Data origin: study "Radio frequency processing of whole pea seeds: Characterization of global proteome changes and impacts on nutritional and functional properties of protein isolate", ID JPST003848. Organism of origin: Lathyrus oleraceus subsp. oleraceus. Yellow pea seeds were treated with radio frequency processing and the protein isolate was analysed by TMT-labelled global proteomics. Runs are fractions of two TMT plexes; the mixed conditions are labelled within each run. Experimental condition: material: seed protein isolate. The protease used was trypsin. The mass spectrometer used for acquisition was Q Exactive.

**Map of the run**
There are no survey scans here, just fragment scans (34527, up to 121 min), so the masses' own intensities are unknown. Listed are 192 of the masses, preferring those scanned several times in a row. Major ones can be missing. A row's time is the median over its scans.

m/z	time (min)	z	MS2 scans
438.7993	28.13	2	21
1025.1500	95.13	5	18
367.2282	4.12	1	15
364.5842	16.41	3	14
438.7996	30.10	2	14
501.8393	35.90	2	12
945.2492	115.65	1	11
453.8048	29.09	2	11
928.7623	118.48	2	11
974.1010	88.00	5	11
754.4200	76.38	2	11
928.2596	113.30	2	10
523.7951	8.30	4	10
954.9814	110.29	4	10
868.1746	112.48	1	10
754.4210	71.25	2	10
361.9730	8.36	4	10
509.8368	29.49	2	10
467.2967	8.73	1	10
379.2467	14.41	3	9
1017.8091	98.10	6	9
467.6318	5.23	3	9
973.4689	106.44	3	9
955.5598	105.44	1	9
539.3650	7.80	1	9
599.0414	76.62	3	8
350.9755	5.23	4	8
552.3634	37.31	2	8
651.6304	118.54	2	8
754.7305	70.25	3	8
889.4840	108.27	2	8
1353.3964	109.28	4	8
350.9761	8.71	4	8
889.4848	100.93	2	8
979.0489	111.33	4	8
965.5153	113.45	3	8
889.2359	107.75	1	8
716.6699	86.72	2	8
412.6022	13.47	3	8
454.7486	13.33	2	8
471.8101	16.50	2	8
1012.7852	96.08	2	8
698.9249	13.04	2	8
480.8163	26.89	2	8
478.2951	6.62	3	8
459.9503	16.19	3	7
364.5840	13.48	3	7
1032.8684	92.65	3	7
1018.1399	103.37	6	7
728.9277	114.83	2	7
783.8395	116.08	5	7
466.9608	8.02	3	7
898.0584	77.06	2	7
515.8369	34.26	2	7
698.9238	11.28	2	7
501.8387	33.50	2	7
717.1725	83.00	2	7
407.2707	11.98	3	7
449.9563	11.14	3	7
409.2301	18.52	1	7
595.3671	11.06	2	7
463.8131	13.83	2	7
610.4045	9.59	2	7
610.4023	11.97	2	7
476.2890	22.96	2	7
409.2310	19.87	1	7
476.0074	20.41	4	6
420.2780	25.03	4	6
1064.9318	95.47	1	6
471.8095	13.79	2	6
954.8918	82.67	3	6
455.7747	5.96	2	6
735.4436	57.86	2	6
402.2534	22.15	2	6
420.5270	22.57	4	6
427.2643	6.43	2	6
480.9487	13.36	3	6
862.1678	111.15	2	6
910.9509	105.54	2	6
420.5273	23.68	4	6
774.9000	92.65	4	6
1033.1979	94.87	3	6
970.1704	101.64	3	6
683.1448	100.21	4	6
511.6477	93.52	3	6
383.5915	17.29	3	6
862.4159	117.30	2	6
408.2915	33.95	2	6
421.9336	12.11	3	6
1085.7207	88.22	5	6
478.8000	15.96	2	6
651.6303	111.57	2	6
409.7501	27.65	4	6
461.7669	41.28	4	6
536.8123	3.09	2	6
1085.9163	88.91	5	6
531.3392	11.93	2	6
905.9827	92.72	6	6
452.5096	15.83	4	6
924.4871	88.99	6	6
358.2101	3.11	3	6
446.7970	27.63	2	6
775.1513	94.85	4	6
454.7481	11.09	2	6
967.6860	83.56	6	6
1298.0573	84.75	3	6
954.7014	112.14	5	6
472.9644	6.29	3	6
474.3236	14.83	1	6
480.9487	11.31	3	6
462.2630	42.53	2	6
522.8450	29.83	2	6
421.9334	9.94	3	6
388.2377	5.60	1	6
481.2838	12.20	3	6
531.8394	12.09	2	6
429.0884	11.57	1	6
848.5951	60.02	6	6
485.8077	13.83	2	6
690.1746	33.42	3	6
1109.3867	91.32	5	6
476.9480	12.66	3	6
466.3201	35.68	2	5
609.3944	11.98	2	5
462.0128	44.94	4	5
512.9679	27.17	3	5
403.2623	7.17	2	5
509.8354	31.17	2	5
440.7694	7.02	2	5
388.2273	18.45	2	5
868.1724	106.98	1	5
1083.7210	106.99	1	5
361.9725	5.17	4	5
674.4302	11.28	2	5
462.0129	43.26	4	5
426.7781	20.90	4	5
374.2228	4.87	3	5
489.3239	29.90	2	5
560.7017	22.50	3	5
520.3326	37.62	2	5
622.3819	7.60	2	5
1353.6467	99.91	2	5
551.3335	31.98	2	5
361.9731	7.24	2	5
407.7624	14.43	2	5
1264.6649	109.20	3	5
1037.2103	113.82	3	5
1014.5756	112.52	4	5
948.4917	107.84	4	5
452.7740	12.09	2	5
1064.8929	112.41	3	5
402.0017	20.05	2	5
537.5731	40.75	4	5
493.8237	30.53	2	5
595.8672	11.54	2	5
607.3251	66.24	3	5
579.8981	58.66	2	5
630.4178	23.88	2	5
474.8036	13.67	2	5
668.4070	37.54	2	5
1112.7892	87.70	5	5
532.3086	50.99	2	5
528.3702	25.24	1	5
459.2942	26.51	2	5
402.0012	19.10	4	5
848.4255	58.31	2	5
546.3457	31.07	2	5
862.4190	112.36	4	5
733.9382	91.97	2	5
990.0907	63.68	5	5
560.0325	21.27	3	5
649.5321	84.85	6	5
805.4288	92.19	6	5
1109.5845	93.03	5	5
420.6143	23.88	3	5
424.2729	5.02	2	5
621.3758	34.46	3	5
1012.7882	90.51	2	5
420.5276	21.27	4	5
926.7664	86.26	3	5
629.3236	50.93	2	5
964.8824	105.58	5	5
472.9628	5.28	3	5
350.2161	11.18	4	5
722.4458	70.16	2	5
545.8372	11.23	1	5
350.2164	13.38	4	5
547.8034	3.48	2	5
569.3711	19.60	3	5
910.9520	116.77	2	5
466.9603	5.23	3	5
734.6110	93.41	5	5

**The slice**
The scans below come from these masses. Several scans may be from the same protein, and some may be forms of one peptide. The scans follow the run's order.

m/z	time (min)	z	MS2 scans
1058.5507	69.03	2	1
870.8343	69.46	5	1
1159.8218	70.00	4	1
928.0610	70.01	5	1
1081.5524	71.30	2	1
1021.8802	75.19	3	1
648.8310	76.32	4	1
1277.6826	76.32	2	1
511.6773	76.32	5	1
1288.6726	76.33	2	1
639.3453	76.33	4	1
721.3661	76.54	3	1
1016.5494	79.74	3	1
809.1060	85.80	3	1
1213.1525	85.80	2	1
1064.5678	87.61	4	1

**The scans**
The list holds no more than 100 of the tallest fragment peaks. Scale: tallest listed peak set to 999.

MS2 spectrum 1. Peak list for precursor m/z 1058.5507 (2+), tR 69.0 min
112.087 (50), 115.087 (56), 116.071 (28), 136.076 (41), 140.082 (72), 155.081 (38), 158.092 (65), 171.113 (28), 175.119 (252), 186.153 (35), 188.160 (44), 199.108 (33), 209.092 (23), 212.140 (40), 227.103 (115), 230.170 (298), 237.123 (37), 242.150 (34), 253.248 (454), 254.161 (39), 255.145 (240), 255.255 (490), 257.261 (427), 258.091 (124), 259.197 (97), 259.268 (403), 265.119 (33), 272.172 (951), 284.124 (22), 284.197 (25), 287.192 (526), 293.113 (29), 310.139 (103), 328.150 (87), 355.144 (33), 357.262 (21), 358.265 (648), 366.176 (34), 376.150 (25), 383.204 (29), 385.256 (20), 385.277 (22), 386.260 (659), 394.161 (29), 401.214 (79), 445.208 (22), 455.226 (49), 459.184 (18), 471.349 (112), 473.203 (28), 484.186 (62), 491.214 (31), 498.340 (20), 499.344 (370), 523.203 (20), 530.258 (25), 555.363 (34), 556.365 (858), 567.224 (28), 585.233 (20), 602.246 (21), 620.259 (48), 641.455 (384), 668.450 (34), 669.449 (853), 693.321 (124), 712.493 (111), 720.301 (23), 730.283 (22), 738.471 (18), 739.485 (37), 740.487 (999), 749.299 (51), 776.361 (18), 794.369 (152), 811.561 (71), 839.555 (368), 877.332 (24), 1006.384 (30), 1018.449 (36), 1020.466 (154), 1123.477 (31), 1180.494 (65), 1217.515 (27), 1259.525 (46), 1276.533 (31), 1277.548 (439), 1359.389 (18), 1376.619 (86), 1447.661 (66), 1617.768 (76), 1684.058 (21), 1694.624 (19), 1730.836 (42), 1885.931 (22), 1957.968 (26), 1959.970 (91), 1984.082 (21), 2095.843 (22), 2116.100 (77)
Plausible peptides:
* [+229.1629]-GVLGLAVPGCPETYEEPR 90%
Protein: Cupin type-1 domain-containing protein (KIW84_063801, A0A9D4W9W0)
Matched peaks: b6 at 740.487 | y2 at 272.172 | b4 at 556.365 | b5 at 669.449 | b2 at 386.260 | a2 at 358.265 | b1 at 287.192 | y11 at 1277.548 | a5 at 641.455 | b3 at 499.344 | b7 at 839.555 | intact tag at 230.170 | y1 at 175.119 | y2-NH3 at 255.145 | y8 at 1020.466 | y6 at 794.369 | int PGC at 258.091 | y5 at 693.321 | int PE at 227.103 | a3 at 471.349 | a6 at 712.493 | int PET-H2O at 310.139 | a1 at 259.197 | int PET at 328.150 | y12 at 1376.619 | y3 at 401.214 | parent at 2116.100 | y15 at 1617.768 | a7 at 811.561 | y13 at 1447.661 | y10 at 1180.494 | y1-NH3 at 158.092 | int PGCPE at 484.186 | int PETYEE at 749.299 | imm. R-NH3 at 112.087 | int PETYE at 620.259 | y11-H2O at 1259.525 | y16 at 1730.836 | imm. Y at 136.076 | y2-H2O at 254.161 | int PG at 155.081 | int TY-CO at 237.123 | int GLA at 242.150 | int TY at 265.119 | int PE-CO at 199.108 | int PGCP at 355.144 | int PETY at 491.214 | y9 at 1123.477 | int ETY at 394.161 | y3-H2O at 383.204 | int YE at 293.113 | int LG at 171.113 | int LGL at 284.197 | y4 at 530.258 | int ETY-H2O at 376.150 | int PE-H2O at 209.092 | int ETYE at 523.203 | int PGCPET at 585.233 | y6-H2O at 776.361

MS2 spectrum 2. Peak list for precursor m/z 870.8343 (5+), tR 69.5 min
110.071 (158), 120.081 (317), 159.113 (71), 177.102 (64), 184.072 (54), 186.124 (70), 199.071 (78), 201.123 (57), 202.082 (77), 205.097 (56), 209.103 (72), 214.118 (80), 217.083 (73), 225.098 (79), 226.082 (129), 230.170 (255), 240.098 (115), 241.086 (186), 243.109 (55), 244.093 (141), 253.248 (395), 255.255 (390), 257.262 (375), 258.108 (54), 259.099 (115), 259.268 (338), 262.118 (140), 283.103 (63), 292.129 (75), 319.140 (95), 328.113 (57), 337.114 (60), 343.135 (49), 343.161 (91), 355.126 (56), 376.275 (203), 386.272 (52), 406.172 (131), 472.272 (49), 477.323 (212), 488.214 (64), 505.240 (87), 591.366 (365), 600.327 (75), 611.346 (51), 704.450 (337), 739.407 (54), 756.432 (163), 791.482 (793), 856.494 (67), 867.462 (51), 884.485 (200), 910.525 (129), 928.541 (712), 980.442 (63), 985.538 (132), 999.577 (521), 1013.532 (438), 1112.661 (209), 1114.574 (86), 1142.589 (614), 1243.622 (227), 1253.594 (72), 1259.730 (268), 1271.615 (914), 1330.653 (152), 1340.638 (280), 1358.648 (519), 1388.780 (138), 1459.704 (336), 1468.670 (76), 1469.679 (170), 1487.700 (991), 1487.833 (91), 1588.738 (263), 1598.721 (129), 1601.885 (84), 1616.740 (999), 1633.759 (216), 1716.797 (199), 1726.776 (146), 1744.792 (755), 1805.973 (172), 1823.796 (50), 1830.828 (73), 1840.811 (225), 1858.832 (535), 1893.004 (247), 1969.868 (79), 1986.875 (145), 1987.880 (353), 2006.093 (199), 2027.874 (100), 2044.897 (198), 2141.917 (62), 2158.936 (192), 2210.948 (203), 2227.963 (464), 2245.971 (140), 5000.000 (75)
Plausible peptides:
* [+229.1629]-RGGQQQEEESEEQNEGNSVLSGFNVEFLAHSLNTK[+229.1629] 99%
Protein: Cupin type-1 domain-containing protein (KIW84_063801, A0A9D4W9W0)
Matched peaks: b12 at 1616.740 | b11 at 1487.700 | b9 at 1271.615 | y5 at 791.482 | b13 at 1744.792 | y6 at 928.541 | b14 at 1858.832 | y7 at 999.577 | b10 at 1358.648 | b18-H2O at 2227.963 | b7 at 1013.532 | y3 at 591.366 | b15 at 1987.880 | y4 at 704.450 | a11 at 1459.704 | imm. F at 120.081 | b10-H2O at 1340.638 | y9 at 1259.730 | a12 at 1588.738 | intact tag at 230.170 | y15 at 1893.004 | a9 at 1243.622 | b14-H2O at 1840.811 | y2 at 477.323 | y8 at 1112.661 | y1 at 376.275 | b6 at 884.485 | a13 at 1716.797 | y16 at 2006.093 | b16 at 2044.897 | b17 at 2158.936 | y14 at 1805.973 | b11-H2O at 1469.679 | b5 at 756.432 | imm. H at 110.071 | a10 at 1330.653 | b13-H2O at 1726.776 | int NE at 244.093 | b18 at 2245.971 | int FN at 262.118 | y10 at 1388.780 | a7 at 985.538 | int SGFN at 406.172 | int NE-H2O at 226.082 | b12-H2O at 1598.721 | y6-H2O at 910.525 | int QE-H2O at 240.098 | b16-NH3 at 2027.874 | int GFN at 319.140 | int NVE at 343.161 | y11 at 1487.833 | y12 at 1601.885 | int NV at 214.118 | int HS at 225.098 | b15-H2O at 1969.868 | int ES-H2O at 199.071 | int NS at 202.082 | int SGF at 292.129 | int ES at 217.083 | int AH at 209.103 | int NV-CO at 186.124 | a6 at 856.494 | int GF-CO at 177.102 | b17-NH3 at 2141.917 | int LS at 201.123 | int GF at 205.097 | int QN at 243.109 | int QE at 258.108 | int NS-H2O at 184.072 | b5-NH3 at 739.407 | b1 at 386.272 | b4-NH3 at 611.346 | b6-NH3 at 867.462

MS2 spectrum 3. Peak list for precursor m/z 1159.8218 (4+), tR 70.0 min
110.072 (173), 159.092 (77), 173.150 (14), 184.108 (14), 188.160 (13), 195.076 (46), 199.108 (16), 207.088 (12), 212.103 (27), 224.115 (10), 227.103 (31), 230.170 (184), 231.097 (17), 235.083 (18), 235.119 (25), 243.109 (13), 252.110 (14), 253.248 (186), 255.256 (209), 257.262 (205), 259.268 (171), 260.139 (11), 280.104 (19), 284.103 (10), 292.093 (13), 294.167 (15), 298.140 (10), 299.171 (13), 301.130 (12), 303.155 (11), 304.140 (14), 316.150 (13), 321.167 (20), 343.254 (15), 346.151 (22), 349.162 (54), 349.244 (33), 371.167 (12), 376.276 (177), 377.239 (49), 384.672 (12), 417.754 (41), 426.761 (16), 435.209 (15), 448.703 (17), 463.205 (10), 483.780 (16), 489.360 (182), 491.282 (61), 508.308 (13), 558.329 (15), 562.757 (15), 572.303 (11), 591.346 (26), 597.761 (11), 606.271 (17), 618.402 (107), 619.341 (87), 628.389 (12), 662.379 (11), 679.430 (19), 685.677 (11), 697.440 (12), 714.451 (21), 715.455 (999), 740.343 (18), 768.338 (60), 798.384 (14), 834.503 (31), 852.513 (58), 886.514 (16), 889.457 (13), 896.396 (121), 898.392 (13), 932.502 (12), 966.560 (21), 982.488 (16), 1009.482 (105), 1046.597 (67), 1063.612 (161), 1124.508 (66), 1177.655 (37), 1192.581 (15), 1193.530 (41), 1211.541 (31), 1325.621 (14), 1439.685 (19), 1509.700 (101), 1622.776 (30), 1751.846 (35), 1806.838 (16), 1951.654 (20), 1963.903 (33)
Plausible peptides:
* [+229.1629]-FNQC[+45.9877]QLDSINALEPDHRVESEAGLTETWNPNHPELK[+229.1629] 90%
Protein: Cupin type-1 domain-containing protein (KIW84_063801, A0A9D4W9W0)
Matched peaks: y4 at 715.455 | intact tag at 230.170 | y2 at 489.360 | y1 at 376.276 | imm. H at 110.072 | y7 at 1063.612 | b5 at 896.396 | y3 at 618.402 | b6 at 1009.482 | b11 at 1509.700 | b3 at 619.341 | imm. W at 159.092 | b7 at 1124.508 | b2 at 491.282 | b4 at 768.338 | y5 at 852.513 | int PNH at 349.162 | b1 at 377.239 | y5-H2O 2+ at 417.754 | b8-H2O at 1193.530 | y8 at 1177.655 | b13 at 1751.846 | b15 at 1963.903 | a1 at 349.244 | int EP at 227.103 | b8 at 1211.541 | y5-H2O at 834.503 | b12 at 1622.776 | int NP at 212.103 | a3 at 591.346 | int HP at 235.119 | y6 at 966.560 | a4 at 740.343 | int TE at 231.097 | y5 2+ at 426.761 | int EP-CO at 199.108 | y6 2+ at 483.780 | int HR at 294.167 | int NP-CO at 184.108 | int NH at 252.110 | int LDS at 316.150 | int NQ at 243.109 | int INA at 299.171 | y4-H2O at 697.440 | int WN at 301.130 | int NH-CO at 224.115 | int NPNH at 463.205 | int LDS-H2O at 298.140

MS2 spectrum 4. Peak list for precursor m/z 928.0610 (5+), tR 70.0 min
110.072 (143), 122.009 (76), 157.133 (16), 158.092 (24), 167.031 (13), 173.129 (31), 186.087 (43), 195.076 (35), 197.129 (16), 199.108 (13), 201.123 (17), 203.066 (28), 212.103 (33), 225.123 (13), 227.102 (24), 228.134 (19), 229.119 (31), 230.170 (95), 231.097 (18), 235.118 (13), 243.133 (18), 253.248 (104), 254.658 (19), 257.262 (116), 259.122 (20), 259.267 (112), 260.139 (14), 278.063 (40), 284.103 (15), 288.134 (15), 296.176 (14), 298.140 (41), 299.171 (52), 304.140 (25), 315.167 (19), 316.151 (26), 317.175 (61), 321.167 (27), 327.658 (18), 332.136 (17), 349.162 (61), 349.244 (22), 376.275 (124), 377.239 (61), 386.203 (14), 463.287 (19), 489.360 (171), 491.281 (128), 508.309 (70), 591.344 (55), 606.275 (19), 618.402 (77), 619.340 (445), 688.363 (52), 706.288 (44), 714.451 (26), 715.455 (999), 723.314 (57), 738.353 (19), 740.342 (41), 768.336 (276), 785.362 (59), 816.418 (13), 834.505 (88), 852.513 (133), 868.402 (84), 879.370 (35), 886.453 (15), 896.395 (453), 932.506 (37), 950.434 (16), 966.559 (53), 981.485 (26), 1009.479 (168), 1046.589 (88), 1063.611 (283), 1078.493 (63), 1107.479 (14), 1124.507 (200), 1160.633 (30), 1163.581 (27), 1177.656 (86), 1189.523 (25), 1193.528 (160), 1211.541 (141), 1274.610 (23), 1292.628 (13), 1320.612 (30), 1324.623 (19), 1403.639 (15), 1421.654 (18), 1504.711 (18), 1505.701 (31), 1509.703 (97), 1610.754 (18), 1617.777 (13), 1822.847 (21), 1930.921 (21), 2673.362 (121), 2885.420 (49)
Same neutral mass as scan 3, in a different charge state and at about the same time. Recurring here: scan 3's y1, y2, y3, y4, y5, y6, y7 and y8.
Plausible peptides:
* [+229.1629]-FNQC[+45.9877]QLDSINALEPDHRVESEAGLTETWNPNHPELK[+229.1629] 90%
Protein: Cupin type-1 domain-containing protein (KIW84_063801, A0A9D4W9W0)
Matched peaks: y4 at 715.455 | b5 at 896.395 | b3 at 619.340 | y7 at 1063.611 | b4 at 768.336 | b7 at 1124.507 | y2 at 489.360 | b6 at 1009.479 | b8-H2O at 1193.528 | imm. H at 110.072 | b8 at 1211.541 | y5 at 852.513 | b2 at 491.281 | y1 at 376.275 | y21 at 2673.362 | b11 at 1509.703 | intact tag at 230.170 | y5-H2O at 834.505 | y7-NH3 at 1046.589 | y8 at 1177.656 | a5 at 868.402 | y3 at 618.402 | int PNH at 349.162 | b1 at 377.239 | a3 at 591.344 | y6 at 966.559 | int INA at 299.171 | y23 at 2885.420 | int NA at 186.087 | a4 at 740.342 | int LDS-H2O at 298.140 | int QC[+45.9877] at 278.063 | b5-NH3 at 879.370 | int NP at 212.103 | int SI-CO at 173.129 | int LD at 229.119 | y8-NH3 at 1160.633 | int DS at 203.066 | a6 at 981.485 | int LDS at 316.151 | int EP at 227.102 | int NA-CO at 158.092 | a1 at 349.244 | b9 at 1324.623 | int SIN at 315.167 | a2 at 463.287 | int IN at 228.134 | int TE at 231.097 | int LE at 243.133 | int SI at 201.123 | int TW at 288.134 | int SINA at 386.203 | b7-NH3 at 1107.479 | int TW-CO at 260.139 | int HP at 235.118 | int EP-CO at 199.108 | int LE-H2O at 225.123

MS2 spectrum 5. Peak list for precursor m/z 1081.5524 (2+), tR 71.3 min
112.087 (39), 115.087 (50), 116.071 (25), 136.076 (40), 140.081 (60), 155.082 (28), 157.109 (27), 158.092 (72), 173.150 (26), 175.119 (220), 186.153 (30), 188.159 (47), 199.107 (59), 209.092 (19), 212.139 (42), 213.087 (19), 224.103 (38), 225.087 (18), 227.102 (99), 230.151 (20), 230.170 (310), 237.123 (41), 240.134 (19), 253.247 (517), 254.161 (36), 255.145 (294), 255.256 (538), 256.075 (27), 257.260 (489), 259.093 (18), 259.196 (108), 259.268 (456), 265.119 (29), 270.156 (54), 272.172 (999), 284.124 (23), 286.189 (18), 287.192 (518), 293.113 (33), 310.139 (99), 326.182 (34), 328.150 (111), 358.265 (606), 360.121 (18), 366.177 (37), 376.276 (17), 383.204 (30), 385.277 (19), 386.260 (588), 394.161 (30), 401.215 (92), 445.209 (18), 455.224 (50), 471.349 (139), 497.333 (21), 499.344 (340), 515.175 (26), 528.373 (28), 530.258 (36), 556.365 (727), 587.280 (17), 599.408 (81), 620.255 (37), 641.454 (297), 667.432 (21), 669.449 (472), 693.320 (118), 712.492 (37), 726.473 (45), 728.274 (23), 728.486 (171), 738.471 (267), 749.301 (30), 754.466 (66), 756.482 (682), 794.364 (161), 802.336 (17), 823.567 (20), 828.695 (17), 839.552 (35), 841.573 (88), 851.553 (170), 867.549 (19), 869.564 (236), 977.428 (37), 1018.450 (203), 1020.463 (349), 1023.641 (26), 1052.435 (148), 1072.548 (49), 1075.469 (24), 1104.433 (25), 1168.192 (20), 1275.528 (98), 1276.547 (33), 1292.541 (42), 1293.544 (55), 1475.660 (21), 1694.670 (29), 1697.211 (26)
Compared with scan 1, the neutral mass is about 46.00 Da heavier. The peaks in common include scan 1's b7, y1, y2, y3, y4, y5, y6 and y8.
Plausible peptides:
* [+229.1629]-GVLGLAVPGC[+45.9877]PETYEEPR 90%
Protein: Cupin type-1 domain-containing protein (KIW84_063801, A0A9D4W9W0)
Matched peaks: y2 at 272.172 | b4 at 556.365 | a2 at 358.265 | b2 at 386.260 | b1 at 287.192 | b5 at 669.449 | y8 at 1020.463 | b3 at 499.344 | intact tag at 230.170 | a5 at 641.454 | y2-NH3 at 255.145 | y1 at 175.119 | y6 at 794.364 | a3 at 471.349 | y5 at 693.320 | int PET at 328.150 | a1 at 259.196 | int PE at 227.102 | int PET-H2O at 310.139 | y3 at 401.215 | y1-NH3 at 158.092 | int PE-CO at 199.107 | parent-H2O 2+ at 1072.548 | int TY-CO at 237.123 | imm. Y at 136.076 | imm. R-NH3 at 112.087 | int PETYE at 620.255 | y2-H2O at 254.161 | y4 at 530.258 | b7 at 839.552 | int YE at 293.113 | int ETY at 394.161 | y3-H2O at 383.204 | int PETYEE at 749.301 | int TY at 265.119 | int PG at 155.082 | a4 at 528.373 | y1-H2O at 157.109 | int PE-H2O at 209.092 | int EE at 259.093

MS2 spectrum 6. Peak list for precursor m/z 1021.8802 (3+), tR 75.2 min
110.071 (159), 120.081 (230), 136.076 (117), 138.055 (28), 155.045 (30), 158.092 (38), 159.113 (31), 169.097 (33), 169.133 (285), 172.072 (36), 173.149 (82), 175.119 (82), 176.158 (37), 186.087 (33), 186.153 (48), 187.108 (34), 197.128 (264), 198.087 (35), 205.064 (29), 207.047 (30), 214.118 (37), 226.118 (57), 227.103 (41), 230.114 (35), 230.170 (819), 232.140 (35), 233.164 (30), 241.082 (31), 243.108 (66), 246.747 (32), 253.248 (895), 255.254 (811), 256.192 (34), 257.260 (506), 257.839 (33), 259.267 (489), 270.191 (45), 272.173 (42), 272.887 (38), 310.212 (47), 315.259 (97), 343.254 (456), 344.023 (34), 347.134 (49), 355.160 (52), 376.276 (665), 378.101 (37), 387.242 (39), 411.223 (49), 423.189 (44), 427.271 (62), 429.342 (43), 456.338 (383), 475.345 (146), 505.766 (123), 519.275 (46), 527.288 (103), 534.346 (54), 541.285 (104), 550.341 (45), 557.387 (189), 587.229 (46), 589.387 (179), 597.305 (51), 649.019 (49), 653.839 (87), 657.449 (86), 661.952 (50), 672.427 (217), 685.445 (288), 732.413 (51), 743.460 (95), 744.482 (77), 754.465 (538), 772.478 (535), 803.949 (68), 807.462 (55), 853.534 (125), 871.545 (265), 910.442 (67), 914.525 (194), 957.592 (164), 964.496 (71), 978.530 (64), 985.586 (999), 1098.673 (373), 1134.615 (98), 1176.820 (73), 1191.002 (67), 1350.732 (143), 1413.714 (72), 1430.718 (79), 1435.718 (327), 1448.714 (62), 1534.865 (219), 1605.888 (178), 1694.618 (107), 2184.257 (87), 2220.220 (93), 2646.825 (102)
Plausible peptides:
* [+229.1629]-LITQSVNIPVIGDGDNGYGNAM[+15.9949]NVK[+229.1629] 99%
Protein: Isocitrate lyase (KIW84_036285, A0A9D4Y472)
Matched peaks: b7 at 985.586 | intact tag at 230.170 | y1 at 376.276 | b5-H2O at 754.465 | b5 at 772.478 | b1 at 343.254 | b2 at 456.338 | b8 at 1098.673 | b4 at 685.445 | b6 at 871.545 | y4-CH4SO at 672.427 | y7-CH4SO at 914.525 | b3 at 557.387 | y3 at 589.387 | a7 at 957.592 | y2 at 475.345 | b6-H2O at 853.534 | imm. Y at 136.076 | y9-CH4SO at 1134.615 | a1 at 315.259 | y5-CH4SO at 743.460 | a4 at 657.449 | a5 at 744.482 | int GNA at 243.108 | y7 at 978.530 | y5 at 807.462 | int IPV at 310.212

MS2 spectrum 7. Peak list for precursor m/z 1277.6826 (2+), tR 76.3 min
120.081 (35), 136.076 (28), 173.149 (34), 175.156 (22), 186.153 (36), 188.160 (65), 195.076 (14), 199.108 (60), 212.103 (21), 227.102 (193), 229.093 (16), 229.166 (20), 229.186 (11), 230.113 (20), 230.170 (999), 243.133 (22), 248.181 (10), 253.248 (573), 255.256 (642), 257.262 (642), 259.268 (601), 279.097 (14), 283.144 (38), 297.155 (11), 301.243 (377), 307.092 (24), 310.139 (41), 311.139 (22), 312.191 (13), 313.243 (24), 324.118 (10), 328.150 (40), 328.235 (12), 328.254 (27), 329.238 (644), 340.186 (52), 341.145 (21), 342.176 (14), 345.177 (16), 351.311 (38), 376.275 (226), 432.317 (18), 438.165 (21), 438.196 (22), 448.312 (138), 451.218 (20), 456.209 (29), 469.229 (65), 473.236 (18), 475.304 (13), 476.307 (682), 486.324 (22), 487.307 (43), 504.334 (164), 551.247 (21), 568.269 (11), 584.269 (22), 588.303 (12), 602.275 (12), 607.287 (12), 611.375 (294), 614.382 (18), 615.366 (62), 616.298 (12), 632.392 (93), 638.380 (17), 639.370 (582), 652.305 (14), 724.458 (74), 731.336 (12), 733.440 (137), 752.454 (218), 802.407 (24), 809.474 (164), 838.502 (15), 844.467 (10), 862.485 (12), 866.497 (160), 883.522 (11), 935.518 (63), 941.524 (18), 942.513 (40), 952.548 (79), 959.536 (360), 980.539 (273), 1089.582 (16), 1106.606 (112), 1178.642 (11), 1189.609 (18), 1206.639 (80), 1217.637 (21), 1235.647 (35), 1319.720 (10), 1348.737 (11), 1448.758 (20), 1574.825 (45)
Plausible peptides:
* [+229.1629]-VFYLGGNPEIEFPETQQK[+229.1629] 99%
Protein: Cupin type-1 domain-containing protein (KIW84_063801, A0A9D4W9W0)
Matched peaks: intact tag at 230.170 | b2 at 476.307 | b1 at 329.238 | b3 at 639.370 | a1 at 301.243 | y6 at 959.536 | a3 at 611.375 | b7 at 980.539 | y1 at 376.275 | b4 at 752.454 | int PE at 227.102 | y2 at 504.334 | b5 at 809.474 | b6 at 866.497 | a2 at 448.312 | y4 at 733.440 | y7 at 1106.606 | y3 at 632.392 | b9 at 1206.639 | a7 at 952.548 | a4 at 724.458 | int PEIE at 469.229 | y3-NH3 at 615.366 | int PE-CO at 199.108 | int PEI at 340.186 | y11 at 1574.825 | y2-NH3 at 487.307 | int PET-H2O at 310.139 | y6-NH3 at 942.513 | int PET at 328.150 | int FY-CO at 283.144 | imm. F at 120.081 | y8 at 1235.647 | int PETQ at 456.209 | imm. Y at 136.076 | y2-H2O at 486.324 | int FY at 311.139 | int EI at 243.133 | int PETQQ at 584.269 | y8-H2O at 1217.637 | int NPE at 341.145 | int NP at 212.103 | int TQ at 230.113 | b11 at 1448.758 | b9-NH3 at 1189.609 | y6-H2O at 941.524 | y3-H2O at 614.382 | y7-NH3 at 1089.582 | int GGN at 229.093 | a6 at 838.502 | int LGGN at 342.176 | int PEIEF at 616.298 | y5 at 862.485 | y9 at 1348.737 | a9 at 1178.642 | y5-H2O at 844.467 | b10 at 1319.720

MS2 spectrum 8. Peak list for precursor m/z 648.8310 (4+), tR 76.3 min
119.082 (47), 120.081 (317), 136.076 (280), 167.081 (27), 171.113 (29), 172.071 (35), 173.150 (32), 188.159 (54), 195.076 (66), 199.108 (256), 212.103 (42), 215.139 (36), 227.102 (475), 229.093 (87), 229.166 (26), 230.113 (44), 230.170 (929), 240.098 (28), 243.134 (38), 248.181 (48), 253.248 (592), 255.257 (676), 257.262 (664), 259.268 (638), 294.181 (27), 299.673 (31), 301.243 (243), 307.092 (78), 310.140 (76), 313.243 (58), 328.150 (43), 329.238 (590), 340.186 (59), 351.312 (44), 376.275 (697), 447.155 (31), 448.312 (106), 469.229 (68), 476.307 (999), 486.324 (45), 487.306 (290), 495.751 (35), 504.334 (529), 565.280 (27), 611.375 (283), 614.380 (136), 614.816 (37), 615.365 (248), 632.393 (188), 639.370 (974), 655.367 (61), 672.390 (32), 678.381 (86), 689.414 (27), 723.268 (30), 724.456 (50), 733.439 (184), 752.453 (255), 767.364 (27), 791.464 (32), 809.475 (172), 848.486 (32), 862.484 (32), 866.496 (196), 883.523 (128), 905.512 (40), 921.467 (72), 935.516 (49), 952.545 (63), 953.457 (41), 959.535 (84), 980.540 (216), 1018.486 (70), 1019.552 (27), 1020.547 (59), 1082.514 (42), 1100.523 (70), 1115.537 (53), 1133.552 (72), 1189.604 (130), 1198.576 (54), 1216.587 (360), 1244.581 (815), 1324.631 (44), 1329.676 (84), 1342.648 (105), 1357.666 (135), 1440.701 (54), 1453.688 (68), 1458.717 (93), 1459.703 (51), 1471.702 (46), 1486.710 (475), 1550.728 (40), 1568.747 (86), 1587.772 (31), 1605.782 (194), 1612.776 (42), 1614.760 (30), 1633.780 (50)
Against scan 7, the neutral mass is about 37.94 Da heavier. Recurring here: that scan's b6, b7, y1, y2, y3, y4, y5 and y6. Moved by the same mass: that scan's b9 to 1244.581, b10 to 1357.666, b11 to 1486.710, y11 to 1612.776.
Plausible peptides:
* [+229.1629]-VFYLGGNPEIEFPETQQK[+229.1629] + a calcium ion in place of two protons (+37.947 Da) (site open) 90%
Protein: Cupin type-1 domain-containing protein (KIW84_063801, A0A9D4W9W0)
Matched peaks: b2 at 476.307 | b3 at 639.370 | intact tag at 230.170 | b9 at 1244.581 | y1 at 376.275 | b1 at 329.238 | y2 at 504.334 | int PE at 227.102 | b11 at 1486.710 | a9 at 1216.587 | imm. F at 120.081 | y2-NH3 at 487.306 | a3 at 611.375 | imm. Y at 136.076 | int PE-CO at 199.108 | b4 at 752.453 | y3-NH3 at 615.365 | a1 at 301.243 | b7 at 980.540 | b6 at 866.496 | a12 at 1605.782 | y3 at 632.393 | y4 at 733.439 | b5 at 809.475 | y3-H2O at 614.380 | b10 at 1357.666 | a2 at 448.312 | a11 at 1458.717 | int GGN at 229.093 | a10 at 1329.676 | y6 at 959.535 | int PET-H2O at 310.140 | a7 at 952.545 | b12 at 1633.780 | a4 at 724.456 | y2-H2O at 486.324 | int TQ at 230.113 | int PET at 328.150 | y11 at 1612.776 | int NP at 212.103 | int IE at 243.134 | int IE-CO at 215.139 | int GN at 172.071 | y5 at 862.484 | b6-H2O at 848.486 | b5-H2O at 791.464 | int LG at 171.113

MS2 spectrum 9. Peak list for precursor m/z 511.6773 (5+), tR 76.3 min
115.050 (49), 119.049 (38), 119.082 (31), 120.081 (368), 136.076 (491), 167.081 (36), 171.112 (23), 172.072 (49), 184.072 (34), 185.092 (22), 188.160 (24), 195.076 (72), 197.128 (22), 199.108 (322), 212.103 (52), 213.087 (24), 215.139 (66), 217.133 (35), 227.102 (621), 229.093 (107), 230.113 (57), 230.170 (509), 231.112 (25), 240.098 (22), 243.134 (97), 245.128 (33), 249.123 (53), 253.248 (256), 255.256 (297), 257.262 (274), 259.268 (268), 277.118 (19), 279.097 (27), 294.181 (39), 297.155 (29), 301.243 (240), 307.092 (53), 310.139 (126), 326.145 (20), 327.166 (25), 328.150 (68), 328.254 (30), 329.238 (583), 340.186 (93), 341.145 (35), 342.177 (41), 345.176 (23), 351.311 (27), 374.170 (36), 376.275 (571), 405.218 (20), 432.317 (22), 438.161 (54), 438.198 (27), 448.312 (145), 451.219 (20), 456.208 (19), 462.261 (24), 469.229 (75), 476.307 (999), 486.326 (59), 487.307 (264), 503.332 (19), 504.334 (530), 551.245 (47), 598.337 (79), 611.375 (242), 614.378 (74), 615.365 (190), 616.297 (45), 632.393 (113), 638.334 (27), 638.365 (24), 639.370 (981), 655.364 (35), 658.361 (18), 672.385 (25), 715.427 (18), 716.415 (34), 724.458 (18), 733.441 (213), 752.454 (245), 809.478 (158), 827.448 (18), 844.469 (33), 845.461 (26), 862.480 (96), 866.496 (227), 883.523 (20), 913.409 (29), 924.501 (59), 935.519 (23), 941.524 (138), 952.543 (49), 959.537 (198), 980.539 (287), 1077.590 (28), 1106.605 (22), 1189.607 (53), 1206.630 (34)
The same neutral mass as scan 7, at another charge and at about the same time. Shared peaks include scan 7's b9, y1, y2, y3, y4, y5, y6 and y7.
Plausible peptides:
* [+229.1629]-VFYLGGNPEIEFPETQQK[+229.1629] 99%
Protein: Cupin type-1 domain-containing protein (KIW84_063801, A0A9D4W9W0)
Matched peaks: b2 at 476.307 | b3 at 639.370 | int PE at 227.102 | b1 at 329.238 | y1 at 376.275 | y2 at 504.334 | intact tag at 230.170 | imm. Y at 136.076 | imm. F at 120.081 | int PE-CO at 199.108 | b7 at 980.539 | y2-NH3 at 487.307 | b4 at 752.454 | a3 at 611.375 | a1 at 301.243 | b6 at 866.496 | y4 at 733.441 | y6 at 959.537 | y3-NH3 at 615.365 | b5 at 809.478 | a2 at 448.312 | y6-H2O at 941.524 | int PET-H2O at 310.139 | y3 at 632.393 | int GGN at 229.093 | int EI at 243.134 | y5 at 862.480 | int PEI at 340.186 | int PEIE at 469.229 | y3-H2O at 614.378 | int PET at 328.150 | int EI-CO at 215.139 | y2-H2O at 486.326 | int TQ at 230.113 | b9-NH3 at 1189.607 | int EF-CO at 249.123 | int NP at 212.103 | a7 at 952.543 | int GN at 172.072 | int GG at 115.050 | int PEIEF at 616.297 | int LGGN at 342.177 | int EFP at 374.170 | int FP-CO at 217.133 | int NPE at 341.145 | y4-NH3 at 716.415 | b9 at 1206.630 | y5-H2O at 844.469 | int FP at 245.128 | b8 at 1077.590 | y5-NH3 at 845.461 | int LG at 171.112 | y7 at 1106.605 | int GGNP at 326.145 | int PETQ at 456.208 | int EF at 277.118 | a4 at 724.458 | y4-H2O at 715.427

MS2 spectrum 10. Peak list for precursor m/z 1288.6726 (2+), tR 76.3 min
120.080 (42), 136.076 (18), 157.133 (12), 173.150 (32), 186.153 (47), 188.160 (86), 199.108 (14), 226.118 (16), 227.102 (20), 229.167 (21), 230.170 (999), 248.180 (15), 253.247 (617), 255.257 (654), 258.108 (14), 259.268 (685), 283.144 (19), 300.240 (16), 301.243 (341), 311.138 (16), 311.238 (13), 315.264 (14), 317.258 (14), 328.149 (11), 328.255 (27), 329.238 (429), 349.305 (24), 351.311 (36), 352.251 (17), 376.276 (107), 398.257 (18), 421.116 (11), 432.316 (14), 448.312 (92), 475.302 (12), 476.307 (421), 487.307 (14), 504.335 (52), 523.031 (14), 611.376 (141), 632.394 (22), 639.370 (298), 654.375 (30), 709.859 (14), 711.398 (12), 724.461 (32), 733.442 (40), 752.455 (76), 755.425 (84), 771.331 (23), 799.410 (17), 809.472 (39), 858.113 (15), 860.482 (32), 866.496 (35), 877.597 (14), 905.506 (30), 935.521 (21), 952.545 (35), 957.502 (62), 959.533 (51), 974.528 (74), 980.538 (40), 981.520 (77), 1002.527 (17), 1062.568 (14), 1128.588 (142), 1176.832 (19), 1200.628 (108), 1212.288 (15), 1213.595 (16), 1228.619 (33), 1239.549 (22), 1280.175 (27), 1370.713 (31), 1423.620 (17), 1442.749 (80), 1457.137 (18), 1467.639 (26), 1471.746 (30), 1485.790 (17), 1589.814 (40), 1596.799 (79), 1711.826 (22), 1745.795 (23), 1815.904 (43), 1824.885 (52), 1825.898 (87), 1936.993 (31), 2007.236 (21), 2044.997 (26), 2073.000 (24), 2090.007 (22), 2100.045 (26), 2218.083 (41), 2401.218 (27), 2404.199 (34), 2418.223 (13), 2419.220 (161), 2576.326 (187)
Relative to scan 7, the neutral mass is about 21.98 Da heavier. Shared peaks include scan 7's b4, b5, b6, b7, y1, y2, y3 and y4. Shifted by that mass: scan 7's y6 to 981.520, y7 to 1128.588, y9 to 1370.713, y11 to 1596.799.
Plausible peptides:
* [+229.1629]-VFYLGGNPEIEFPETQQK[+229.1629], carrying a sodium ion in place of a proton (+21.982 Da) at an undetermined site 90%
Protein: Cupin type-1 domain-containing protein (KIW84_063801, A0A9D4W9W0)
Matched peaks: intact tag at 230.170 | b1 at 329.238 | b2 at 476.307 | a1 at 301.243 | b3 at 639.370 | parent at 2576.326 | y7 at 1128.588 | a3 at 611.376 | y1 at 376.276 | a2 at 448.312 | b14-H2O at 1825.898 | y11 at 1596.799 | y6 at 981.520 | b4 at 752.455 | y2 at 504.335 | y14 at 1824.885 | imm. F at 120.080 | y4 at 733.442 | b7 at 980.538 | b5 at 809.472 | a7 at 952.545 | b6 at 866.496 | a4 at 724.461 | y9 at 1370.713 | parent-NH3 2+ at 1280.175 | b16 at 2073.000 | y3 at 632.394 | imm. Y at 136.076 | y2-NH3 at 487.307

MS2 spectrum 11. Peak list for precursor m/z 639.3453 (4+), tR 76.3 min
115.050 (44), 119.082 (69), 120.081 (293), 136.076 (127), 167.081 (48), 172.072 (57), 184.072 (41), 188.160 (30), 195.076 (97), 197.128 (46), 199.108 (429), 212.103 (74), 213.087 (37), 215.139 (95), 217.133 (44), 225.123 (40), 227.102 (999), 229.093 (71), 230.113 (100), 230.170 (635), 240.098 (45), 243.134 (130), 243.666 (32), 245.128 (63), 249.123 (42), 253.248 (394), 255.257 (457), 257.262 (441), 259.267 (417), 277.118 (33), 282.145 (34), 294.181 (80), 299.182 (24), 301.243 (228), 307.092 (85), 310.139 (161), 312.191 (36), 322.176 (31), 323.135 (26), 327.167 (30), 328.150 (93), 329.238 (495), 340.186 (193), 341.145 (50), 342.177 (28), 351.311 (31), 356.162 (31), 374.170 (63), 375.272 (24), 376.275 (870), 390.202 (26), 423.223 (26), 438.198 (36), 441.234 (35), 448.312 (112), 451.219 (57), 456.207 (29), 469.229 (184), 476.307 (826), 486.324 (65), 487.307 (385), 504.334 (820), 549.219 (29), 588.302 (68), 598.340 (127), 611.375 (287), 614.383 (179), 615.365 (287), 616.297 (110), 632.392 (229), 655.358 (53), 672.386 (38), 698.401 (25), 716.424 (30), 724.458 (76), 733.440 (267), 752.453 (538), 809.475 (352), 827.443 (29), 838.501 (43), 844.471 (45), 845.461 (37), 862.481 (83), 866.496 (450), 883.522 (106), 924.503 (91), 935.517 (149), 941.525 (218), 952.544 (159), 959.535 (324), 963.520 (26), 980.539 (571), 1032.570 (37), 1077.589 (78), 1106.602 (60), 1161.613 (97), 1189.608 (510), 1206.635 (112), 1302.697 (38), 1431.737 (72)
The same neutral mass as scan 7, at another charge and at about the same time. The peaks in common include scan 7's b9, y1, y2, y3, y4, y5, y6 and y7.
Plausible peptides:
* [+229.1629]-VFYLGGNPEIEFPETQQK[+229.1629] 99%
Protein: Cupin type-1 domain-containing protein (KIW84_063801, A0A9D4W9W0)
Matched peaks: int PE at 227.102 | y1 at 376.275 | b2 at 476.307 | y2 at 504.334 | intact tag at 230.170 | b7 at 980.539 | b4 at 752.453 | b9-NH3 at 1189.608 | b1 at 329.238 | b6 at 866.496 | int PE-CO at 199.108 | y2-NH3 at 487.307 | b5 at 809.475 | y6 at 959.535 | imm. F at 120.081 | y3-NH3 at 615.365 | a3 at 611.375 | y4 at 733.440 | y3 at 632.392 | a1 at 301.243 | y6-H2O at 941.525 | int PEI at 340.186 | int PEIE at 469.229 | y3-H2O at 614.383 | int PET-H2O at 310.139 | a7 at 952.544 | int EI at 243.134 | imm. Y at 136.076 | b9 at 1206.635 | a2 at 448.312 | int PEIEF at 616.297 | int TQ at 230.113 | int EI-CO at 215.139 | int PET at 328.150 | y5 at 862.481 | b8 at 1077.589 | a4 at 724.458 | int NP at 212.103 | b11-NH3 at 1431.737 | int GGN at 229.093 | y2-H2O at 486.324 | int FP at 245.128 | int EFP at 374.170 | y7 at 1106.602 | int GN at 172.072 | int NPE at 341.145 | y5-H2O at 844.471 | int FP-CO at 217.133 | int GG at 115.050 | a6 at 838.501 | int EF-CO at 249.123 | int EI-H2O at 225.123 | b10-NH3 at 1302.697 | y5-NH3 at 845.461 | int EF at 277.118 | int PEI-H2O at 322.176 | int EFP-H2O at 356.162 | int PETQ at 456.207 | int LGGN at 342.177 | int IEF at 390.202 | b7-NH3 at 963.520 | int NPE-H2O at 323.135

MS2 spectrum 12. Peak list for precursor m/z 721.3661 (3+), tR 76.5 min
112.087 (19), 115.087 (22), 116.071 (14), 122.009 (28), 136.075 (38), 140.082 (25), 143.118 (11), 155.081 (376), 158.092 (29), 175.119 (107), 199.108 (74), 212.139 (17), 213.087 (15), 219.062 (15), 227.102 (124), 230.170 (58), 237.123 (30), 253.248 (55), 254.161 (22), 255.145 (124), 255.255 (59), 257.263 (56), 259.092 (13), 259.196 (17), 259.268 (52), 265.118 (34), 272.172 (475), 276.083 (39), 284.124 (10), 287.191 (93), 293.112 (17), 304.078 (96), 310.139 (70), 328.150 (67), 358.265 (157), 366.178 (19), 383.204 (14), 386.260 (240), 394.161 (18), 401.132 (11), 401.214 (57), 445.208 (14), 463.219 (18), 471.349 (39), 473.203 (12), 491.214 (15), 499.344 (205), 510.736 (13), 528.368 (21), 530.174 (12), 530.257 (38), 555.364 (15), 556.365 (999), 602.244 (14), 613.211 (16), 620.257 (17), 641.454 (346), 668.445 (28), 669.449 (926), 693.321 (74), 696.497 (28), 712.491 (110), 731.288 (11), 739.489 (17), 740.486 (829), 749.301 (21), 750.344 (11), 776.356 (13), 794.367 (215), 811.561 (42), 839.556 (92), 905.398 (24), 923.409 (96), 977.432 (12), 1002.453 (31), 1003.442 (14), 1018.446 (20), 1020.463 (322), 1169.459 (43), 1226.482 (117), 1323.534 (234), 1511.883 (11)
The same neutral mass as scan 5, at another charge, but 5 min later. The peaks in common include scan 5's b7, y1, y2, y3, y4, y5, y6 and y8.
Plausible peptides:
* [+229.1629]-GVLGLAVPGC[+45.9877]PETYEEPR 90%
Protein: Cupin type-1 domain-containing protein (KIW84_063801, A0A9D4W9W0)
Matched peaks: b4 at 556.365 | b5 at 669.449 | b6 at 740.486 | y2 at 272.172 | int PG at 155.081 | a5 at 641.454 | y8 at 1020.463 | b2 at 386.260 | y11 at 1323.534 | y6 at 794.367 | b3 at 499.344 | a2 at 358.265 | y2-NH3 at 255.145 | int PE at 227.102 | y10 at 1226.482 | a6 at 712.491 | y1 at 175.119 | y7 at 923.409 | int PGC[+45.9877] at 304.078 | b1 at 287.191 | b7 at 839.556 | int PE-CO at 199.108 | y5 at 693.321 | int PET-H2O at 310.139 | int PET at 328.150 | intact tag at 230.170 | y3 at 401.214 | y9 at 1169.459 | a7 at 811.561 | a3 at 471.349 | imm. Y at 136.075 | y4 at 530.257 | int TY at 265.118 | y8-H2O at 1002.453 | int TY-CO at 237.123 | y1-NH3 at 158.092 | y7-H2O at 905.398 | y2-H2O at 254.161 | int PETYEE at 749.301 | a4 at 528.368 | imm. R-NH3 at 112.087 | int ETY at 394.161 | int PETYE at 620.257 | int YE at 293.112 | a1 at 259.196 | int PETY at 491.214 | y8-NH3 at 1003.442 | y3-H2O at 383.204 | y8 2+ at 510.736 | int EE at 259.092 | y6-H2O at 776.356 | int PGC[+45.9877]PE at 530.174 | int PGC[+45.9877]P at 401.132

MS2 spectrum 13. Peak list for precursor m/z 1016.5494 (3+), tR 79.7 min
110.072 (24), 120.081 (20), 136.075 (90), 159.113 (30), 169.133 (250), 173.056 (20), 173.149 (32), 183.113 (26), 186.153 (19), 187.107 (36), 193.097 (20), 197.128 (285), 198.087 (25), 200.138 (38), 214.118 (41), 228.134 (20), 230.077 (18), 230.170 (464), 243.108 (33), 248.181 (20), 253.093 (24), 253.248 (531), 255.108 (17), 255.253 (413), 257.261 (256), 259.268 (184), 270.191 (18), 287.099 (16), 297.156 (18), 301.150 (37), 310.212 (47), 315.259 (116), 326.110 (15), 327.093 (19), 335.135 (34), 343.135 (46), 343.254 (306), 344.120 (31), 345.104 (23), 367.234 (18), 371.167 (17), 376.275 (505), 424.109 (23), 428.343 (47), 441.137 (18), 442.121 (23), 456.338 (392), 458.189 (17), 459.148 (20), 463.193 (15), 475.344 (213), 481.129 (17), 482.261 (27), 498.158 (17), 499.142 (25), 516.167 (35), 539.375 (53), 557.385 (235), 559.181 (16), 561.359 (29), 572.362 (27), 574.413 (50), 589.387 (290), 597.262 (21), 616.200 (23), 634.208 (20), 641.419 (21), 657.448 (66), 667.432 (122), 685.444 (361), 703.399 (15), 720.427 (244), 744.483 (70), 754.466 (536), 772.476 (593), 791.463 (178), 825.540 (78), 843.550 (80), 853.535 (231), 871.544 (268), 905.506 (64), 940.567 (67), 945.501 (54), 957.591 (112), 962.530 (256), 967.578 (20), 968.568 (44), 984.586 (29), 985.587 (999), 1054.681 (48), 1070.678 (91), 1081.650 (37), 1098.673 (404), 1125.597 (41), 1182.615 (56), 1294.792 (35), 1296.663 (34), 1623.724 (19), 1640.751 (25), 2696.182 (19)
Compared with scan 6, the neutral mass is about 15.99 Da lighter. The peaks in common include that scan's b4, b5, b6, b7, b8, y1, y2 and y3. Shifted by that mass: scan 6's y5 to 791.463, y7 to 962.530.
Plausible peptides:
* [+229.1629]-LITQSVNIPVIGDGDNGYGNAMNVK[+229.1629] 99%
Protein: Isocitrate lyase (KIW84_036285, A0A9D4Y472)
Matched peaks: b7 at 985.587 | b5 at 772.476 | b5-H2O at 754.466 | y1 at 376.275 | intact tag at 230.170 | b8 at 1098.673 | b2 at 456.338 | b4 at 685.444 | b1 at 343.254 | y3 at 589.387 | int PV at 197.128 | b6 at 871.544 | y7 at 962.530 | int PV-CO at 169.133 | y4 at 720.427 | b3 at 557.385 | b6-H2O at 853.535 | y2 at 475.344 | y5 at 791.463 | b4-H2O at 667.432 | a1 at 315.259 | a7 at 957.591 | a8 at 1070.678 | imm. Y at 136.075 | a6 at 843.550 | a5 at 744.483 | a4 at 657.448 | y6 at 905.506 | y9 at 1182.615 | y7-NH3 at 945.501 | b3-H2O at 539.375 | a2 at 428.343 | int IPV at 310.212 | b7-NH3 at 968.568 | y8 at 1125.597 | int VN at 214.118 | int NI-CO at 200.138 | b8-NH3 at 1081.650 | int SVN at 301.150 | int SV at 187.107 | b10 at 1294.792 | int NGY at 335.135 | y10 at 1296.663 | int GNA at 243.108 | int GDNG at 344.120 | int SV-CO at 159.113 | y3-NH3 at 572.362 | int PVIGD at 482.261 | y14 at 1640.751 | int GDGD at 345.104 | int GD at 173.056 | int NI at 228.134 | b7-H2O at 967.578 | y14-NH3 at 1623.724 | int PVIG at 367.234 | int DN at 230.077 | int GDN at 287.099 | y4-NH3 at 703.399

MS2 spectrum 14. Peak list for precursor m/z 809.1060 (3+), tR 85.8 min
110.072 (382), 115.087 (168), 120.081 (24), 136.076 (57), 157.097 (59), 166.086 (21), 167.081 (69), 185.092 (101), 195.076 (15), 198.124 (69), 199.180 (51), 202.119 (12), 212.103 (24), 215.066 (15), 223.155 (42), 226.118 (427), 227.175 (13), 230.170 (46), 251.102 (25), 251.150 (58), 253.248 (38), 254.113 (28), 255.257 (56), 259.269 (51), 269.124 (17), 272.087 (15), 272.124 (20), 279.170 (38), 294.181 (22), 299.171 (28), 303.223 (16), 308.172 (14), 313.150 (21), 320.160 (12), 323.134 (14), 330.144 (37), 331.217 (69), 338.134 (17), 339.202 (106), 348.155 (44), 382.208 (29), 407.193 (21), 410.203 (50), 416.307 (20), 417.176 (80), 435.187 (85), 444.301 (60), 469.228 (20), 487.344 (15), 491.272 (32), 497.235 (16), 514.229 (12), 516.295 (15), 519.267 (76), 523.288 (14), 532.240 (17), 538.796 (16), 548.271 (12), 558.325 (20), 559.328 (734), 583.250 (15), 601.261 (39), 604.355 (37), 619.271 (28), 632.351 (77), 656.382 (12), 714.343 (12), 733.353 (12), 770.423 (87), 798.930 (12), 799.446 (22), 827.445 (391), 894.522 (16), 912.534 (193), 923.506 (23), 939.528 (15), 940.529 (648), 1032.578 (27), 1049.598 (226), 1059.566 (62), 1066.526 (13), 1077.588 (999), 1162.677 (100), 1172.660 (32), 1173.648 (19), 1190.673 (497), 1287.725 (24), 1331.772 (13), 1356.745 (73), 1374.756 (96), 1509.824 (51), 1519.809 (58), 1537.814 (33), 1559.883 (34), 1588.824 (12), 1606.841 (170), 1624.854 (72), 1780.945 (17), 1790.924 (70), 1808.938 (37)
Plausible peptides:
* [+229.1629]-TIDPNGLHLPSYSPSPQLIF 99%
Protein: Cupin type-1 domain-containing protein (KIW84_063801, A0A9D4W9W0)
Matched peaks: b8 at 1077.588 | b3 at 559.328 | b7 at 940.529 | b9 at 1190.673 | int PQ at 226.118 | b6 at 827.445 | imm. H at 110.072 | a8 at 1049.598 | a7 at 912.534 | b13-H2O at 1606.841 | int PQL at 339.202 | int PS at 185.092 | a9 at 1162.677 | b11 at 1374.756 | b5 at 770.423 | int PSYS at 435.187 | int PNGLHL at 632.351 | int PNGLH at 519.267 | b11-H2O at 1356.745 | b13 at 1624.854 | b15-H2O at 1790.924 | int PQ-CO at 198.124 | b1 at 331.217 | int PS-H2O at 167.081 | b2 at 444.301 | int PS-CO at 157.097 | b12-H2O at 1519.809 | int LH at 251.150 | imm. Y at 136.076 | a12 at 1509.824 | int LI-CO at 199.180 | int PSPQ at 410.203 | intact tag at 230.170 | int PSY at 348.155 | int LH-CO at 223.155 | y2 at 279.170 | int PSY-H2O at 330.144 | b15 at 1808.938 | b12 at 1537.814 | b9-H2O at 1172.660 | int PNGL at 382.208 | int PSYSPS at 619.271 | int SPS-H2O at 254.113 | int SY at 251.102 | imm. F at 120.081 | b10 at 1287.725 | int PN at 212.103 | b7-NH3 at 923.506 | a6 at 799.446 | int SPQ at 313.150 | y1 at 166.086 | int SPS at 272.124 | a2 at 416.307 | b9-NH3 at 1173.648 | int PNG at 269.124 | a15 at 1780.945 | int SYS at 338.134 | int PSYSP at 532.240 | a1 at 303.223 | int PSPQL at 523.288 | int GLH at 308.172 | int LI at 227.175 | b4 at 656.382

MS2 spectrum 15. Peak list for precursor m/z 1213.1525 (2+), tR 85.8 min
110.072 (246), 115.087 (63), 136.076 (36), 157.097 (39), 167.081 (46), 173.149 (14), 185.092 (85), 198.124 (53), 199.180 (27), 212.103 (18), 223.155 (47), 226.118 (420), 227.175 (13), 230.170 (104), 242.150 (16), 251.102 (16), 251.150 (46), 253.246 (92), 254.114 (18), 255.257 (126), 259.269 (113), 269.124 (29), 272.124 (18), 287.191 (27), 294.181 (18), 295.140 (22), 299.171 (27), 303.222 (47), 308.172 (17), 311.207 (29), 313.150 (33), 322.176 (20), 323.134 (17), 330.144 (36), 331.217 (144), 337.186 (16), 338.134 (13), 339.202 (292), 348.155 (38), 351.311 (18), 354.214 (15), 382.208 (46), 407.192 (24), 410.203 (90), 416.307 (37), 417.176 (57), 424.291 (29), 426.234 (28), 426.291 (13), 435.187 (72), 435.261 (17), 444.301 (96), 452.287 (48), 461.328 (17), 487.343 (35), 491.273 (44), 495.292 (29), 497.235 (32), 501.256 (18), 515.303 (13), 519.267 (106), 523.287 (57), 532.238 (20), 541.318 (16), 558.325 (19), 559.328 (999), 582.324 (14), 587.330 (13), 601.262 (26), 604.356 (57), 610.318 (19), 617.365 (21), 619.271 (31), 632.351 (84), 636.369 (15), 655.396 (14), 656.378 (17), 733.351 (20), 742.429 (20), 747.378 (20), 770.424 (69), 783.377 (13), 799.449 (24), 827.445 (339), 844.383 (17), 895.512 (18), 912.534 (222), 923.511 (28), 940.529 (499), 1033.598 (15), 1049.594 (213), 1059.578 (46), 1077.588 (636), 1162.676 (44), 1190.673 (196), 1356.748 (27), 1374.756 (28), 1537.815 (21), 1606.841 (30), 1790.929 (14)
Same neutral mass as scan 14, at another charge and at about the same time. The peaks in common include that scan's b4, b5, b6, b7, b8, b9, b11 and b12.
Plausible peptides:
* [+229.1629]-TIDPNGLHLPSYSPSPQLIF 99%
Protein: Cupin type-1 domain-containing protein (KIW84_063801, A0A9D4W9W0)
Matched peaks: b3 at 559.328 | b8 at 1077.588 | b7 at 940.529 | int PQ at 226.118 | b6 at 827.445 | int PQL at 339.202 | imm. H at 110.072 | a7 at 912.534 | a8 at 1049.594 | b9 at 1190.673 | b1 at 331.217 | int PNGLH at 519.267 | intact tag at 230.170 | b2 at 444.301 | int PSPQ at 410.203 | int PS at 185.092 | int PNGLHL at 632.351 | int PSYS at 435.187 | b5 at 770.424 | int PSPQL at 523.287 | int PQ-CO at 198.124 | int PQLI at 452.287 | int LH-CO at 223.155 | a1 at 303.222 | int PS-H2O at 167.081 | int LH at 251.150 | b8-H2O at 1059.578 | int PNGL at 382.208 | a9 at 1162.676 | int PS-CO at 157.097 | int PSY at 348.155 | a2 at 416.307 | int PSY-H2O at 330.144 | imm. Y at 136.076 | int SPQ at 313.150 | int PSYSPS at 619.271 | b13-H2O at 1606.841 | int PNG at 269.124 | int SPQL at 426.234 | b7-NH3 at 923.511 | b11 at 1374.756 | int LI-CO at 199.180 | b11-H2O at 1356.748 | a6 at 799.449 | int SPQ-H2O at 295.140 | b12 at 1537.815 | y5 at 617.365 | a5 at 742.429 | int PSYSP at 532.238 | int SPS at 272.124 | int SPS-H2O at 254.114 | int PN at 212.103 | b4 at 656.378 | int GLH at 308.172 | int SY at 251.102 | b3-H2O at 541.318 | int QL at 242.150 | int PSPQLI at 636.369 | b15-H2O at 1790.929 | int LI at 227.175 | b2-H2O at 426.291 | int SYS at 338.134

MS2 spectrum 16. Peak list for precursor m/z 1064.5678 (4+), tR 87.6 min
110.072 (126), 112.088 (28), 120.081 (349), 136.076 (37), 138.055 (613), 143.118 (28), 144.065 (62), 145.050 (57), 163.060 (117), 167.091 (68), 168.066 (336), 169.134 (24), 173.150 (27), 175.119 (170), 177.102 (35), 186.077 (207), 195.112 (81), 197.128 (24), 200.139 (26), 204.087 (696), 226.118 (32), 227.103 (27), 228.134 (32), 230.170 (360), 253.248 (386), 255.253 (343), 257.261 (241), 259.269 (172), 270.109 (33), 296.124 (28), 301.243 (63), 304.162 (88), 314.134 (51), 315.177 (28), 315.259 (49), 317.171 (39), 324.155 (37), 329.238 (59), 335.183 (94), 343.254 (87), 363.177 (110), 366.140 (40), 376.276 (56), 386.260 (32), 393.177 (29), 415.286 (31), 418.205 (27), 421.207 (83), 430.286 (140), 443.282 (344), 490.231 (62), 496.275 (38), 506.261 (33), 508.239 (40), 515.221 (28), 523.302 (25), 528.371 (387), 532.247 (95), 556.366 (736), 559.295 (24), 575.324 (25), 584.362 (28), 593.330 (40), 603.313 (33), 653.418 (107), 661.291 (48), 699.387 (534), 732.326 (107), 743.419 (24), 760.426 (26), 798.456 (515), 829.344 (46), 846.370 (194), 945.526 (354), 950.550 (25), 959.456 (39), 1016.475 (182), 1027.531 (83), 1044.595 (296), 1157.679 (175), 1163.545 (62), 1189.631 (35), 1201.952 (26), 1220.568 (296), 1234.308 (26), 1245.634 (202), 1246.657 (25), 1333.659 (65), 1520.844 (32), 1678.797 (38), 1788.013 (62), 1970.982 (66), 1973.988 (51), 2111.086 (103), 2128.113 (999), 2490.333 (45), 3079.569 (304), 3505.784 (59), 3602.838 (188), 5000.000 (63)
Plausible peptides:
* [+229.1629]-VGGIPPPESLPSFEEIK[+229.1629]EIVGFNDYYK[+229.1629]EEER 90%
Protein: Isocitrate lyase (KIW84_036285, A0A9D4Y472)
Matched peaks: parent 2+ at 2128.113 | b4 at 556.366 | a4 at 528.371 | intact tag at 230.170 | imm. F at 120.081 | b3 at 443.282 | y21 at 3079.569 | y7 at 1245.634 | y26 at 3602.838 | y1 at 175.119 | b5 at 653.418 | y2 at 304.162 | int PPPE at 421.207 | a1 at 301.243 | y25 at 3505.784 | b1 at 329.238 | int PES at 314.134 | y16 at 2490.333 | int PPPES at 508.239 | y11 at 1678.797 | int PPE at 324.155 | imm. Y at 136.076 | int GGI at 228.134 | b2 at 386.260 | a3 at 415.286 | int PES-H2O at 296.124 | imm. R-NH3 at 112.088

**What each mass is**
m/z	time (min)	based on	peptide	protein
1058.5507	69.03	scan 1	[+229.1629]-GVLGLAVPGCPETYEEPR	Cupin type-1 domain-containing protein (A0A9D4W9W0)
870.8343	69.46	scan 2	[+229.1629]-RGGQQQEEESEEQNEGNSVLSGFNVEFLAHSLNTK[+229.1629]	Cupin type-1 domain-containing protein (A0A9D4W9W0)
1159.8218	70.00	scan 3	[+229.1629]-FNQC[+45.9877]QLDSINALEPDHRVESEAGLTETWNPNHPELK[+229.1629]	Cupin type-1 domain-containing protein (A0A9D4W9W0)
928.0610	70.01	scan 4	[+229.1629]-FNQC[+45.9877]QLDSINALEPDHRVESEAGLTETWNPNHPELK[+229.1629]	Cupin type-1 domain-containing protein (A0A9D4W9W0)
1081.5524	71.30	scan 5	[+229.1629]-GVLGLAVPGC[+45.9877]PETYEEPR	Cupin type-1 domain-containing protein (A0A9D4W9W0)
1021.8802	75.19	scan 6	[+229.1629]-LITQSVNIPVIGDGDNGYGNAM[+15.9949]NVK[+229.1629]	Isocitrate lyase (A0A9D4Y472)
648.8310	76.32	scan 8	[+229.1629]-VFYLGGNPEIEFPETQQK[+229.1629] plus a calcium ion in place of two protons (+37.947 Da), site not determined	Cupin type-1 domain-containing protein (A0A9D4W9W0)
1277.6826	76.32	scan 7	[+229.1629]-VFYLGGNPEIEFPETQQK[+229.1629]	Cupin type-1 domain-containing protein (A0A9D4W9W0)
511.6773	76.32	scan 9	[+229.1629]-VFYLGGNPEIEFPETQQK[+229.1629]	Cupin type-1 domain-containing protein (A0A9D4W9W0)
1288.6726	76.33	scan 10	[+229.1629]-VFYLGGNPEIEFPETQQK[+229.1629] plus a sodium ion in place of a proton (+21.982 Da), site not determined	Cupin type-1 domain-containing protein (A0A9D4W9W0)
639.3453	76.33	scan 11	[+229.1629]-VFYLGGNPEIEFPETQQK[+229.1629]	Cupin type-1 domain-containing protein (A0A9D4W9W0)
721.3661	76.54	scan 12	[+229.1629]-GVLGLAVPGC[+45.9877]PETYEEPR	Cupin type-1 domain-containing protein (A0A9D4W9W0)
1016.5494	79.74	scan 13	[+229.1629]-LITQSVNIPVIGDGDNGYGNAMNVK[+229.1629]	Isocitrate lyase (A0A9D4Y472)
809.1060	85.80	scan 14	[+229.1629]-TIDPNGLHLPSYSPSPQLIF	Cupin type-1 domain-containing protein (A0A9D4W9W0)
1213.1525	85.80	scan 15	[+229.1629]-TIDPNGLHLPSYSPSPQLIF	Cupin type-1 domain-containing protein (A0A9D4W9W0)
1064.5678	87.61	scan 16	[+229.1629]-VGGIPPPESLPSFEEIK[+229.1629]EIVGFNDYYK[+229.1629]EEER	Isocitrate lyase (A0A9D4Y472)

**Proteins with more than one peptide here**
- Scans 1, 2, 3, 4, 5, 7, 8, 9, 10, 11, 12, 14 and 15: 5 peptides of Cupin type-1 domain-containing protein (KIW84_063801, A0A9D4W9W0). These scans cover residues 30-65, 75-94, 100-117, 181-198 and 214-248 of its 566 residues.
- Scans 6, 13 and 16: 2 peptides of Isocitrate lyase (KIW84_036285, A0A9D4Y472). These scans cover residues 80-104 and 266-296 of its 305 residues.